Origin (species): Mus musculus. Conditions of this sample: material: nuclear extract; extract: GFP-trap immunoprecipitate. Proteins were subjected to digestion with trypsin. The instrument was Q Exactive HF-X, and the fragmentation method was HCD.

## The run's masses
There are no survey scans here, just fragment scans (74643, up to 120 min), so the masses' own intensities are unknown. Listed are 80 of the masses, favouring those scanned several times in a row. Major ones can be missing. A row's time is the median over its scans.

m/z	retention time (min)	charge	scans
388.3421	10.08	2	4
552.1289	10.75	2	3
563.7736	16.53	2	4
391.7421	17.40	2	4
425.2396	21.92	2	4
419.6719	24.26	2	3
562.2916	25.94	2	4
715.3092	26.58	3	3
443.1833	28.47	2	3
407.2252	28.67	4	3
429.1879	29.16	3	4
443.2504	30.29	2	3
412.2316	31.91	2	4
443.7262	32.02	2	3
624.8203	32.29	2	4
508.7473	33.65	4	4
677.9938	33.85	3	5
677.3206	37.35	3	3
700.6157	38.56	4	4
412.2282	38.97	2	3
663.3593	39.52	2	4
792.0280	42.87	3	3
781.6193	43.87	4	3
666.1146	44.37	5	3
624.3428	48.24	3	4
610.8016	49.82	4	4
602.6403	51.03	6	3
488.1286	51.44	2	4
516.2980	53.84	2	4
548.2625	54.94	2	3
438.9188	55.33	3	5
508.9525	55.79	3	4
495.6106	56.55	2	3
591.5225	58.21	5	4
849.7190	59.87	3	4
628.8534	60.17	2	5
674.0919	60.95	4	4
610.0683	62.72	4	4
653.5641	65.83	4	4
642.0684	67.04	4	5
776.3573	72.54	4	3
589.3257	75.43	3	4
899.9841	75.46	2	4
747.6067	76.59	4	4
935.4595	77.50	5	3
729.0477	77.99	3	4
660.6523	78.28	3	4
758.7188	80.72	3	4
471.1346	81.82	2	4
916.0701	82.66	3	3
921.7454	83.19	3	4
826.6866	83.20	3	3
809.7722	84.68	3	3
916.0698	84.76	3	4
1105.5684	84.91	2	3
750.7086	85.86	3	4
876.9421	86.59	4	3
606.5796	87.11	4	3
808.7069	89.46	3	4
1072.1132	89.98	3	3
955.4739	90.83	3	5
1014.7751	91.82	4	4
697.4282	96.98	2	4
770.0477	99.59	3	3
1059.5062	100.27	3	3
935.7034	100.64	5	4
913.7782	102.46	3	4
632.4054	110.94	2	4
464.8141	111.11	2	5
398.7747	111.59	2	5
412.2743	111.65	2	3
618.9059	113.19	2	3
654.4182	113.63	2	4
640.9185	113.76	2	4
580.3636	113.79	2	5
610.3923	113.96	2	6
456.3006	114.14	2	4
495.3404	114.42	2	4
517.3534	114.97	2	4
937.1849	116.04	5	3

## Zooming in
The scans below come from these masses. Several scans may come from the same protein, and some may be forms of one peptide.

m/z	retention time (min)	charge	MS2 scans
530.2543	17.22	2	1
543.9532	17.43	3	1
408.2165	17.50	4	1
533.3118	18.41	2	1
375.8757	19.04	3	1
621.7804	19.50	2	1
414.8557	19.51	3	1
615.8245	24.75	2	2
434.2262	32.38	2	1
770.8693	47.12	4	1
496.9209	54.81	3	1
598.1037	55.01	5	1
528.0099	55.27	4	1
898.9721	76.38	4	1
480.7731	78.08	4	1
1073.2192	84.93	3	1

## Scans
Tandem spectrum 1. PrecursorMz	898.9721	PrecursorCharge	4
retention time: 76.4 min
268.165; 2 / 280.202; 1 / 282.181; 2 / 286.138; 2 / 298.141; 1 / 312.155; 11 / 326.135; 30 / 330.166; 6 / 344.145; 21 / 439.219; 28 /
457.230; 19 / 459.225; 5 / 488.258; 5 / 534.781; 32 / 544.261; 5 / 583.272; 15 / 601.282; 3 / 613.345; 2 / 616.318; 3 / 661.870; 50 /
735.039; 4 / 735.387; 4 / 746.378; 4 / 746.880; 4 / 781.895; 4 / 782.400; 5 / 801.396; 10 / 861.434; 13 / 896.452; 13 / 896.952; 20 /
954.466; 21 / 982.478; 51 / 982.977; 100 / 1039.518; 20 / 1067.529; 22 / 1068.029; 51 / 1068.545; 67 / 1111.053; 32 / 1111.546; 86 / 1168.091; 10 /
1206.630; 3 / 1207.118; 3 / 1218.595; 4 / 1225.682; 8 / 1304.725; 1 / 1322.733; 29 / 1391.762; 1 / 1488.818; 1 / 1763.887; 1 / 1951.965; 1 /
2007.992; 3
Putative peptide: not identified

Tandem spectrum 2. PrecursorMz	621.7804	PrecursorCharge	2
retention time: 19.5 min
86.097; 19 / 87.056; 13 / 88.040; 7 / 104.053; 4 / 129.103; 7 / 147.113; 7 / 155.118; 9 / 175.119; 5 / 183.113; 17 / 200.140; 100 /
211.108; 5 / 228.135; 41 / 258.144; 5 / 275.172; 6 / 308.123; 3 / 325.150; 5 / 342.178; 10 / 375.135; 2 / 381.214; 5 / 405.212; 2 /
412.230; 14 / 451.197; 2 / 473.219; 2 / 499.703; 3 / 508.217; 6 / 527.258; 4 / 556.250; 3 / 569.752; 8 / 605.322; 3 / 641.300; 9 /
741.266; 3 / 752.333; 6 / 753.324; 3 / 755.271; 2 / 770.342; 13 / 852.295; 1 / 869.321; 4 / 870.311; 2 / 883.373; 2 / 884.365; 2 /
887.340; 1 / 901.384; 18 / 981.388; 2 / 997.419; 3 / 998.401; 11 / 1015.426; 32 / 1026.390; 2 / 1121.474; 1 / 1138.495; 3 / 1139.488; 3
Putative peptide: NLNMENDHQK [99%]
Fragment ions:
| m/z | ion |
|---|---|
| 86.097 | Imm-L/I |
| 87.056 | a1 |
| 88.040 | Imm-D |
| 104.053 | Imm-M |
| 129.103 | y1-H2O |
| 147.113 | y1 |
| 200.140 | a2 |
| 211.108 | b2-NH3 |
| 228.135 | b2 |
| 258.144 | y2-NH3 |
| 275.172 | y2 |
| 325.150 | b3-NH3 |
| 342.178 | b3 |
| 375.135 | internal NME |
| 412.230 | y3 |
| 451.197 | y7²⁺ |
| 473.219 | b4 |
| 499.703 | y8-NH3²⁺ |
| 508.217 | y8²⁺ |
| 527.258 | y4 |
| 556.250 | y9-NH3²⁺ |
| 641.300 | y5 |
| 752.333 | y6-H2O |
| 753.324 | y6-NH3 |
| 770.342 | y6 |
| 883.373 | y7-H2O |
| 884.365 | y7-NH3 |
| 901.384 | y7 |
| 997.419 | y8-H2O |
| 998.401 | y8-NH3 |
| 1015.426 | y8 |

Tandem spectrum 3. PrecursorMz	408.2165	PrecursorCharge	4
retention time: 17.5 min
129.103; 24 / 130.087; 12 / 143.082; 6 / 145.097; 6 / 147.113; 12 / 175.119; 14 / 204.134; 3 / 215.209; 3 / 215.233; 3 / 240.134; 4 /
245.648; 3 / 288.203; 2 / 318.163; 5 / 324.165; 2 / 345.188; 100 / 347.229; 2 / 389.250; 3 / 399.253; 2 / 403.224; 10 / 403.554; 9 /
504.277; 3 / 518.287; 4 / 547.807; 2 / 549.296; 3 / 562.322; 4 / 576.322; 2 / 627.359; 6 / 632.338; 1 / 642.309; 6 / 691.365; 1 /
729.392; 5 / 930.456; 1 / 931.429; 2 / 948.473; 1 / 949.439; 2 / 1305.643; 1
Putative peptide: KEEKEEKPQDTIR [90%]
Fragment ions:
| m/z | ion |
|---|---|
| 175.119 | y1 |
| 240.134 | b2-H2O |
| 288.203 | y2 |
| 389.250 | y3 |
| 504.277 | y4 |
| 632.338 | y5 |
| 729.392 | y6 |

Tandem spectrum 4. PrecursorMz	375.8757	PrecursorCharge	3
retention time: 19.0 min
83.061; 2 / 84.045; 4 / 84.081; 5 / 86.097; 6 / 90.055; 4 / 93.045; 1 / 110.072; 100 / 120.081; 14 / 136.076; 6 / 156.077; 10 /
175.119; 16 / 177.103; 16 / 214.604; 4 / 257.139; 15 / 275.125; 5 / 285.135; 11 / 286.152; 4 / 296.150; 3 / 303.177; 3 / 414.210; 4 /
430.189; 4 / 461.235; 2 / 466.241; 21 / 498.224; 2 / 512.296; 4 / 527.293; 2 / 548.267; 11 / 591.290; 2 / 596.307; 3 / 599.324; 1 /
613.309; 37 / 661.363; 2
Putative peptide: ERQLSHSLR [99%]
Fragment ions:
| m/z | ion |
|---|---|
| 84.045 | Imm-E-H2O |
| 86.097 | Imm-L/I |
| 110.072 | Imm-H |
| 175.119 | y1 |
| 286.152 | b2 |
| 414.210 | b3 |
| 466.241 | internal QLSH |
| 512.296 | y4 |
| 527.293 | b4 |
| 596.307 | b5-H2O |
| 599.324 | y5 |

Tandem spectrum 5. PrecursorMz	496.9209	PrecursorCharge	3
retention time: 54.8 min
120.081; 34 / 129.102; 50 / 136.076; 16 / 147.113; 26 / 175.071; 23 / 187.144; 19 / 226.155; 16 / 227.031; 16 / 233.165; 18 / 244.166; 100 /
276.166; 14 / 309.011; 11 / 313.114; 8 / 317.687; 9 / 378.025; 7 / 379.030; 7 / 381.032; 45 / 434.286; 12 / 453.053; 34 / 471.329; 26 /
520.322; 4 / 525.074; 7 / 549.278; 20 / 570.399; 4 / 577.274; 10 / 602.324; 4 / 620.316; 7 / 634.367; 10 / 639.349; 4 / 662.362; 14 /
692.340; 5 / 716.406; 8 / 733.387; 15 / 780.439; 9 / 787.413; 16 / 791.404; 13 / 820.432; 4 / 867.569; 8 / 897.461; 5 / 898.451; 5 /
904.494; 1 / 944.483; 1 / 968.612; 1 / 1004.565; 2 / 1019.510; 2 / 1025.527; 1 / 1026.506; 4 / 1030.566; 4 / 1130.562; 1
Putative peptide: DSQQPIKFWDPK [99%]
Fragment ions:
| m/z | ion |
|---|---|
| 120.081 | Imm-F |
| 129.102 | y1-H2O |
| 147.113 | y1 |
| 175.071 | a2 |
| 226.155 | y2-H2O |
| 244.166 | y2 |
| 313.114 | b3-H2O |
| 577.274 | internal KFWD |
| 692.340 | y5 |
| 787.413 | internal PIKFWD |
| 820.432 | y6 |
| 944.483 | b8 |
| 1030.566 | y8 |
| 1130.562 | b9 |
Likely interfering peptide: FRSTGLELDTPSLVPVKK/4 at m/z 497.54, with y4 471.329, b5 549.278, y5 570.399, b6 662.362, b7 791.404, y8 867.569, b8 904.494, y9 968.612, b9 1019.510

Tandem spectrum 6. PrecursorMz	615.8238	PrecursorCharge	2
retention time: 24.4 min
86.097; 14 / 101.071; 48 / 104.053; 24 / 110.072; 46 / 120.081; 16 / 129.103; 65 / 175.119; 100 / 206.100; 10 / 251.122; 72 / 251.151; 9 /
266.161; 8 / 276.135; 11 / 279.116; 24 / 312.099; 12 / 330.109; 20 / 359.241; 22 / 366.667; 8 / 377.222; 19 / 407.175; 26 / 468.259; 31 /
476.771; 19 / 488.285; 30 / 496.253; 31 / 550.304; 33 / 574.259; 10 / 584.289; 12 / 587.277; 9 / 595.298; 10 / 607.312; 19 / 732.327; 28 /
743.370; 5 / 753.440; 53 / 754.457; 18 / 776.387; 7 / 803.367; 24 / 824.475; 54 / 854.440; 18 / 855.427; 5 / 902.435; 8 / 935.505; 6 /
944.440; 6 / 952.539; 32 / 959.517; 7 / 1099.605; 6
Putative peptide: MFQAHKEAIR [99%]
Fragment ions:
| m/z | ion |
|---|---|
| 86.097 | Imm-L/I |
| 101.071 | Imm-Q |
| 104.053 | Imm-M |
| 110.072 | Imm-H |
| 120.081 | Imm-F |
| 175.119 | y1 |
| 251.122 | a2 |
| 266.161 | internal HK |
| 276.135 | internal FQ |
| 279.116 | b2 |
| 359.241 | y3 |
| 377.222 | y6²⁺ |
| 407.175 | b3 |
| 468.259 | y8-NH3²⁺ |
| 476.771 | y8²⁺ |
| 488.285 | y4 |
| 550.304 | y9²⁺ |
| 607.312 | parent-NH3²⁺ |
| 743.370 | b6 |
| 753.440 | y6 |
| 824.475 | y7 |
| 935.505 | y8-NH3 |
| 952.539 | y8 |
| 1099.605 | y9 |

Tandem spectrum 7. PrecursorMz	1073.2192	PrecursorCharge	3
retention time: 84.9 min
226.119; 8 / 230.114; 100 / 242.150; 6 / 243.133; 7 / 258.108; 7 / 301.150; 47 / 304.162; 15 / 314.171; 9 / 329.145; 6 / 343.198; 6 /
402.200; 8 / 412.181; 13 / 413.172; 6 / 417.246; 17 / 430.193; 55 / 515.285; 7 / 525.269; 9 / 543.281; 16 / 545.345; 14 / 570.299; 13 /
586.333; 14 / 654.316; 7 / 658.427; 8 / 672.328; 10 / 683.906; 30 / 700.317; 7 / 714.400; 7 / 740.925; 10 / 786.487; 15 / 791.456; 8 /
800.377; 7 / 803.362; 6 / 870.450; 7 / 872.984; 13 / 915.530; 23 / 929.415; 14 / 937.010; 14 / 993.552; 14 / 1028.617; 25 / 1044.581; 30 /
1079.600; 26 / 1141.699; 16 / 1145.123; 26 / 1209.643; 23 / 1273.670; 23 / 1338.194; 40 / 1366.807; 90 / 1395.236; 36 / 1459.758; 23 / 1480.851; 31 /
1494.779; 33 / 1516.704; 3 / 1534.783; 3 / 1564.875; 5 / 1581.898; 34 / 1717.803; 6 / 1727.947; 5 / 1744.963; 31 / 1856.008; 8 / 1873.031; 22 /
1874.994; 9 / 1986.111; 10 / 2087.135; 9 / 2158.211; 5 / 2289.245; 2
Putative peptide: TQAEIEQEMATLQYTNPQLLEQLKIER [99%]
Fragment ions:
| m/z | ion |
|---|---|
| 226.119 | internal PQ |
| 230.114 | b2 |
| 242.150 | internal LQ |
| 243.133 | internal EI |
| 258.108 | internal EQ |
| 301.150 | b3 |
| 304.162 | y2 |
| 314.171 | internal AEI |
| 329.145 | internal QAE |
| 343.198 | internal TLQ |
| 402.200 | a4 |
| 412.181 | b4-H2O |
| 413.172 | b4-NH3 |
| 417.246 | y3 |
| 430.193 | b4 |
| 515.285 | a5 |
| 525.269 | b5-H2O |
| 543.281 | b5 |
| 545.345 | y4 |
| 654.316 | b6-H2O |
| 658.427 | y5 |
| 672.328 | b6 |
| 683.906 | y11²⁺ |
| 740.925 | y12²⁺ |
| 786.487 | y6 |
| 791.456 | y13²⁺ |
| 800.377 | b7 |
| 872.984 | y14²⁺ |
| 915.530 | y7 |
| 929.415 | b8 |
| 937.010 | y15²⁺ |
| 993.552 | y16²⁺ |
| 1028.617 | y8 |
| 1079.600 | y18²⁺ |
| 1141.699 | y9 |
| 1145.123 | y19²⁺ |
| 1209.643 | y20²⁺ |
| 1273.670 | y21²⁺ |
| 1338.194 | y22²⁺ |
| 1366.807 | y11 |
| 1480.851 | y12 |
| 1494.779 | y25²⁺ |
| 1564.875 | y13-NH3 |
| 1581.898 | y13 |
| 1727.947 | y14-NH3 |
| 1744.963 | y14 |
| 1856.008 | y15-NH3 |
| 1873.031 | y15 |
| 1986.111 | y16 |
| 2087.135 | y17 |
| 2158.211 | y18 |
| 2289.245 | y19 |

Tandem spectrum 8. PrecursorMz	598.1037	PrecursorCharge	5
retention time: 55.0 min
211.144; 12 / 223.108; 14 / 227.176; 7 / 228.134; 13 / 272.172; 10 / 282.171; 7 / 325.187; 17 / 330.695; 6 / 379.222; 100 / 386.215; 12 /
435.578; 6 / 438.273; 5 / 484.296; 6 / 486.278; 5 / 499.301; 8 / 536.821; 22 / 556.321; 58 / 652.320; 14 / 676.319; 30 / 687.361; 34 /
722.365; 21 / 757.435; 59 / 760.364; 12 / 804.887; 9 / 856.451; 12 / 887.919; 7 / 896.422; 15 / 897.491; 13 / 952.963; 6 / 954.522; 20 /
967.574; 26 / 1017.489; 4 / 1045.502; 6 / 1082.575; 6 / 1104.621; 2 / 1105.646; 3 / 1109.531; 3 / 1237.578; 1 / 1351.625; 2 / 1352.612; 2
Putative peptide: GMQGPPHPHGIQGGPASQGIQGPLMGLNPR [90%]
Fragment ions:
| m/z | ion |
|---|---|
| 272.172 | y2 |
| 386.215 | y3 |
| 499.301 | y4 |
| 556.321 | y5 |
| 676.319 | b14²⁺ |
| 687.361 | y6 |
| 760.364 | b16²⁺ |
| 896.422 | b19²⁺ |
| 897.491 | y8 |
| 952.963 | b20²⁺ |
| 954.522 | y9 |
| 1045.502 | b22²⁺ |
| 1082.575 | y10 |
| 1109.531 | b11 |
| 1237.578 | b12 |
| 1351.625 | b14 |
Likely interfering peptide: NLPLPPPPPPR/2 at m/z 597.85, with b2 228.134, b3 325.187, b4 438.273, y7 757.435, y9 967.574

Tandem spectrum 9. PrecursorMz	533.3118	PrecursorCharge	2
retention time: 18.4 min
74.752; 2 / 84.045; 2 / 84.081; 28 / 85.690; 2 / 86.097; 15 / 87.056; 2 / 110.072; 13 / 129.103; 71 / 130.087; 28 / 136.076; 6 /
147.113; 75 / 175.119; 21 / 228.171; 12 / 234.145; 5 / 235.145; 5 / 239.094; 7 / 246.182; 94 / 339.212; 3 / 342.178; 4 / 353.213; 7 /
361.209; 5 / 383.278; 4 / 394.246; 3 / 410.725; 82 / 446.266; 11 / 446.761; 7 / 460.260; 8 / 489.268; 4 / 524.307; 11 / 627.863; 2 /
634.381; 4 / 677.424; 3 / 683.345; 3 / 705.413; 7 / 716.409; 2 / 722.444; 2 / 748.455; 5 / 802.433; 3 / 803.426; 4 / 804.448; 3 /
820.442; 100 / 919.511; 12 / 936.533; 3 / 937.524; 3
Putative peptide: ILRGHGADVK [99%]
Fragment ions:
| m/z | ion |
|---|---|
| 84.081 | Imm-K-NH3 |
| 86.097 | Imm-L/I |
| 110.072 | Imm-H |
| 129.103 | y1-H2O |
| 130.087 | y1-NH3 |
| 147.113 | y1 |
| 228.171 | y2-H2O |
| 246.182 | y2 |
| 342.178 | y7²⁺ |
| 353.213 | b7²⁺ |
| 361.209 | y3 |
| 383.278 | b3 |
| 410.725 | b8²⁺ |
| 460.260 | b9²⁺ |
| 489.268 | y5 |
| 524.307 | parent-H2O²⁺ |
| 634.381 | b6 |
| 677.424 | a7 |
| 683.345 | y7 |
| 705.413 | b7 |
| 802.433 | b8-H2O |
| 803.426 | b8-NH3 |
| 820.442 | b8 |
| 919.511 | b9 |

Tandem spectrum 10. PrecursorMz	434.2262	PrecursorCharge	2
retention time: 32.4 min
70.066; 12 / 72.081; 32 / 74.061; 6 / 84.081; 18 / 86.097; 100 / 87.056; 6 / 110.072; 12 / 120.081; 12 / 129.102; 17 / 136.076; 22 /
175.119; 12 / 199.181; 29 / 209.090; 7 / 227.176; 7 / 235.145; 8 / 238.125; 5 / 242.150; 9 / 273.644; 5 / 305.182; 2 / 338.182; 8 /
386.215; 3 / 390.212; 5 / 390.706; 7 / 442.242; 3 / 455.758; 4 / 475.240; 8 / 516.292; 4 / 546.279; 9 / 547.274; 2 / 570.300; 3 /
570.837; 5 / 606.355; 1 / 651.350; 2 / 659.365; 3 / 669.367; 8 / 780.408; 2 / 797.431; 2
Putative peptide: (-17.03)-QPIAHYR [99%]
Fragment ions:
| m/z | ion |
|---|---|
| 70.066 | Imm-P |
| 86.097 | Imm-L/I |
| 110.072 | Imm-H |
| 136.076 | Imm-Y |
| 175.119 | y1 |
| 209.090 | b2 |
| 273.644 | y4²⁺ |
| 338.182 | y2 |
| 475.240 | y3 |
| 546.279 | y4 |
| 659.365 | y5 |

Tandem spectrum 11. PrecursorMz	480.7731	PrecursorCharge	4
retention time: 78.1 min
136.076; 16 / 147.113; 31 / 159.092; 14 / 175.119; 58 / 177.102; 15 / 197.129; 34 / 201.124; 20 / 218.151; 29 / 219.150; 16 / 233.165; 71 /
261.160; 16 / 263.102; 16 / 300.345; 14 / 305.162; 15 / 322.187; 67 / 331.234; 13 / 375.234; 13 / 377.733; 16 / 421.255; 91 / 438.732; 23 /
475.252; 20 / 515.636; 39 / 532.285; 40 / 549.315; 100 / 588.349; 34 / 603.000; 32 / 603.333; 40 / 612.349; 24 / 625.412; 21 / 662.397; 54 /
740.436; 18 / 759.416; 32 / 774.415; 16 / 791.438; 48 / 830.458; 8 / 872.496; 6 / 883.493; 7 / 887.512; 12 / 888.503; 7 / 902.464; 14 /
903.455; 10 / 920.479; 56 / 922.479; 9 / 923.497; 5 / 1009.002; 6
Putative peptide: LFDIRNLKEELQVFR [99%]
Fragment ions:
| m/z | ion |
|---|---|
| 175.119 | y1 |
| 233.165 | a2 |
| 261.160 | b2 |
| 263.102 | internal FD |
| 305.162 | y2-NH3 |
| 322.187 | y2 |
| 421.255 | y3 |
| 515.636 | y12³⁺ |
| 532.285 | y4-NH3 |
| 549.315 | y4 |
| 603.000 | y14³⁺ |
| 603.333 | y14³⁺ M+1 |
| 662.397 | y5 |
| 759.416 | b6 |
| 774.415 | y6-NH3 |
| 791.438 | y6 |
| 830.458 | y13²⁺ |
| 872.496 | b7 |
| 902.464 | y7-H2O |
| 903.455 | y7-NH3 |
| 920.479 | y7 |

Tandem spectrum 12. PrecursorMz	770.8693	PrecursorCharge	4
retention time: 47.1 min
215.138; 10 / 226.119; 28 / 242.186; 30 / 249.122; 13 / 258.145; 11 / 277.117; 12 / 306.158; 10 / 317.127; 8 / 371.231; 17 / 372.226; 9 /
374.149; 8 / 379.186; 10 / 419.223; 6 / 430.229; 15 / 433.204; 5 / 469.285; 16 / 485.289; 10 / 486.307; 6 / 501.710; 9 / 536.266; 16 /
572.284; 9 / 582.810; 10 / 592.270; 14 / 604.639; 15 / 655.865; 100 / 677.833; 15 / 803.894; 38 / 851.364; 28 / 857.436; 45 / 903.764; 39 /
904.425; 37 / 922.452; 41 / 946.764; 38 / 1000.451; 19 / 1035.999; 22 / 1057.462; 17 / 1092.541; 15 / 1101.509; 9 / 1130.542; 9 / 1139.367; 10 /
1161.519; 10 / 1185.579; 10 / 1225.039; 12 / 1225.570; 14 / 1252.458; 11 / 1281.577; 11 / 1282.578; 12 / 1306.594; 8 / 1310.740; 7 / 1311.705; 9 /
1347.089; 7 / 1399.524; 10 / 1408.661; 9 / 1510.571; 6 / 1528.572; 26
Putative peptide: GMQGPPGPRENQGPAPQGLM(+15.99)IGHPPQEMR [60%]; anything else [40%]
Fragment ions:
| m/z | ion |
|---|---|
| 306.158 | y2 |
| 317.127 | b3 |
| 374.149 | b4 |
| 379.186 | y6²⁺ |
| 536.266 | y14³⁺ |
| 803.894 | y14²⁺ |
| 1000.451 | b20-NH3²⁺ |
| 1306.594 | b13 |

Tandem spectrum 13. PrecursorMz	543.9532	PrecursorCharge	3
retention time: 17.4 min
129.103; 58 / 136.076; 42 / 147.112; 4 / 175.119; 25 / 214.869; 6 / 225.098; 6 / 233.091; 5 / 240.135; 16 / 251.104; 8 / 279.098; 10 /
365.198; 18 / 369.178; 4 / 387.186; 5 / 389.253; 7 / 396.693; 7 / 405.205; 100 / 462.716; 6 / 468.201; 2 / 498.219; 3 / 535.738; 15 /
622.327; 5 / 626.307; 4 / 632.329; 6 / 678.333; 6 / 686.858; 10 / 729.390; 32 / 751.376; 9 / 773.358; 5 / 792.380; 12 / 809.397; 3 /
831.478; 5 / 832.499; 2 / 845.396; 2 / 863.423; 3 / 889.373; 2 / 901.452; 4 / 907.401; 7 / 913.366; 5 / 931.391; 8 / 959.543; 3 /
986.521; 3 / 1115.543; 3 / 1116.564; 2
The same neutral mass as scan 3, in a different charge state and at about the same time. The peaks in common include that scan's y1, y3, y5 and y6.
Putative peptide: KEEKEEKPQDTIR [99%]
Fragment ions:
| m/z | ion |
|---|---|
| 175.119 | y1 |
| 240.135 | b2-H2O |
| 365.198 | y6²⁺ |
| 369.178 | b3-H2O |
| 387.186 | b3 |
| 389.253 | y3 |
| 622.327 | y10²⁺ |
| 626.307 | b5-H2O |
| 632.329 | y5 |
| 678.333 | y11-NH3²⁺ |
| 686.858 | y11²⁺ |
| 729.390 | y6 |
| 751.376 | y12²⁺ |
| 773.358 | b6 |
| 901.452 | b7 |
| 986.521 | y8 |

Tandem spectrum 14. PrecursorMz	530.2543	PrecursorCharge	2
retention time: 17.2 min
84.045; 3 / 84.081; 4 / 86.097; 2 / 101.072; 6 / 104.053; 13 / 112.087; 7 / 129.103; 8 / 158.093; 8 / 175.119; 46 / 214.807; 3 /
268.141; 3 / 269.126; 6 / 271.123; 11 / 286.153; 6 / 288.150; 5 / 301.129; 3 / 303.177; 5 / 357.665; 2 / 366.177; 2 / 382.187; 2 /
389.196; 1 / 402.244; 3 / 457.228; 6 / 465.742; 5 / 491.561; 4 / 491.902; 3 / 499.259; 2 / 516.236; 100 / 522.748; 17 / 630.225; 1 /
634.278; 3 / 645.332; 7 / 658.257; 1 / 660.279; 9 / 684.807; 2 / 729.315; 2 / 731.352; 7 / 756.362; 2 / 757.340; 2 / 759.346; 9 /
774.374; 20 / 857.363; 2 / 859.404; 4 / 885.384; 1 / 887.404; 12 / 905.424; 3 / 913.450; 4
Putative peptide: M(+15.99)RE(-18.01)ENVQR [60%]; anything else [40%]
Fragment ions:
| m/z | ion |
|---|---|
| 84.045 | Imm-E-H2O |
| 101.072 | Imm-Q |
| 104.053 | Imm-M |
| 112.087 | Imm-R-NH3 |
| 158.093 | y1-NH3 |
| 175.119 | y1 |
| 286.153 | y2-NH3 |
| 303.177 | y2 |
| 402.244 | y3 |
| 499.259 | y4-NH3 |
| 645.332 | y5 |
| 658.257 | b5 |
| 756.362 | y6 |
| 757.340 | b6 |
| 885.384 | b7 |

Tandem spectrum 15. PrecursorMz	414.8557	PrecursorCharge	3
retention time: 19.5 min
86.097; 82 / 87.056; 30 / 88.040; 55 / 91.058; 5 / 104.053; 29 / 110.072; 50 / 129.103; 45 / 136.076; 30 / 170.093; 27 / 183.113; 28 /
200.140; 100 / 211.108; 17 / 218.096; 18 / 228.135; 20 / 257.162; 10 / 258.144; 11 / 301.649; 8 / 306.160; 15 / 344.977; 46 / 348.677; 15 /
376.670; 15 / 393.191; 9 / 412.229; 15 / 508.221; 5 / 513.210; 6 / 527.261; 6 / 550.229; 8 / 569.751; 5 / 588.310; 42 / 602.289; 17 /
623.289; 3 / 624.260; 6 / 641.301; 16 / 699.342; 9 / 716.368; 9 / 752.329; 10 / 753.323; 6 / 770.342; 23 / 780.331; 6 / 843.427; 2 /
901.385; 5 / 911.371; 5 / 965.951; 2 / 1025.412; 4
Same neutral mass as scan 2, in a different charge state and at about the same time. Recurring here: that scan's b2, y3, y4, y5, y6, y7 and y8²⁺.
Putative peptide: NLNMENDHQK [99%]
Fragment ions:
| m/z | ion |
|---|---|
| 86.097 | Imm-L/I |
| 87.056 | a1 |
| 88.040 | Imm-D |
| 104.053 | Imm-M |
| 110.072 | Imm-H |
| 129.103 | y1-H2O |
| 200.140 | a2 |
| 211.108 | b2-NH3 |
| 228.135 | b2 |
| 257.162 | y2-H2O |
| 258.144 | y2-NH3 |
| 376.670 | y6-H2O²⁺ |
| 412.229 | y3 |
| 508.221 | y8²⁺ |
| 527.261 | y4 |
| 623.289 | y5-H2O |
| 641.301 | y5 |
| 752.329 | y6-H2O |
| 753.323 | y6-NH3 |
| 770.342 | y6 |
| 901.385 | y7 |

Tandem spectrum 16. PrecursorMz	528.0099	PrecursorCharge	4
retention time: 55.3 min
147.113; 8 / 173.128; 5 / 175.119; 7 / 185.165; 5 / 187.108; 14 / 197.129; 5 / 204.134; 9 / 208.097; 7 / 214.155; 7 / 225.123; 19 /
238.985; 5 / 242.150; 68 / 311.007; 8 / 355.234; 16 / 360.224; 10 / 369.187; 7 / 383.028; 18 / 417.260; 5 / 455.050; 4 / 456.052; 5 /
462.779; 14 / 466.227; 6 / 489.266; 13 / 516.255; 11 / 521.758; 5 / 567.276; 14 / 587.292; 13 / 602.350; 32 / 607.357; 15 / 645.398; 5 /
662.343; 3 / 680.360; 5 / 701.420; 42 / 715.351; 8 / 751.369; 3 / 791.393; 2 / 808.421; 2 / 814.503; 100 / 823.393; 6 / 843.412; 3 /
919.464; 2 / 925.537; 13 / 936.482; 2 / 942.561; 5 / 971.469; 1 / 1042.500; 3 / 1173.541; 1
Putative peptide: RPDFAQQQAMQQLTFDGK [99%]
Fragment ions:
| m/z | ion |
|---|---|
| 147.113 | y1 |
| 187.108 | y2-NH3 |
| 204.134 | y2 |
| 369.187 | b3 |
| 466.227 | y4 |
| 516.255 | b4 |
| 521.758 | b9²⁺ |
| 567.276 | y5 |
| 587.292 | b5 |
| 662.343 | y6-H2O |
| 680.360 | y6 |
| 715.351 | b6 |
| 791.393 | y7-NH3 |
| 808.421 | y7 |
| 843.412 | b7 |
| 936.482 | y8 |
| 971.469 | b8 |
| 1042.500 | b9 |
| 1173.541 | b10 |
Likely interfering peptide: LQLVLEAAAK/2 at m/z 528.33, with b2 242.150, b3 355.234, y4 360.224, y5 489.266, y6 602.350, y7 701.420, y8 814.503, y9 942.561

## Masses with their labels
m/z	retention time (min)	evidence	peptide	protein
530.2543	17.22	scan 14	M(+15.99)RE(-18.01)ENVQR (uncertain)	Bex1 (or a close relative), if the peptide is right
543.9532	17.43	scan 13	KEEKEEKPQDTIR	Bex1
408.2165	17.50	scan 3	KEEKEEKPQDTIR	Bex1
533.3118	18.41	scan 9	ILRGHGADVK	Wdr33
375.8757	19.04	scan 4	ERQLSHSLR	Bex1 (or a close relative)
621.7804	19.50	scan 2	NLNMENDHQK	Bex1
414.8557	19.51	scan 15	NLNMENDHQK	Bex1
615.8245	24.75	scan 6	MFQAHKEAIR	Wdr33
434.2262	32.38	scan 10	(-17.03)-QPIAHYR	Bex1
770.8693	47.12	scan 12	GMQGPPGPRENQGPAPQGLM(+15.99)IGHPPQEMR (uncertain)	Wdr33, if the peptide is right
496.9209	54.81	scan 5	DSQQPIKFWDPK	Wdr33
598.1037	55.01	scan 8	GMQGPPHPHGIQGGPASQGIQGPLMGLNPR	Wdr33
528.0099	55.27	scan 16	RPDFAQQQAMQQLTFDGK	Wdr33
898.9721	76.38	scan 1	unlabelled	-
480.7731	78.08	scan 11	LFDIRNLKEELQVFR	Wdr33
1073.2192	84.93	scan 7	TQAEIEQEMATLQYTNPQLLEQLKIER	Wdr33

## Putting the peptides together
- Scans 2, 3, 4, 10, 13 and 15: 4 peptides of Protein BEX1 (Bex1, Q9R224). These scans cover residues 10-32, 60-66 and 101-109 of its 128 residues. 1 of the peptides could also come from a close relative. Scan 14 may belong here too.
- Scans 5, 6, 7, 8, 9, 11 and 16: 7 peptides of pre-mRNA 3' end processing protein WDR33 (Wdr33, Q8K4P0). These scans cover residues 29-46, 197-206, 239-248, 265-276, 314-328, 537-563 and 747-776 of its 1330 residues. Scan 12 may belong here too.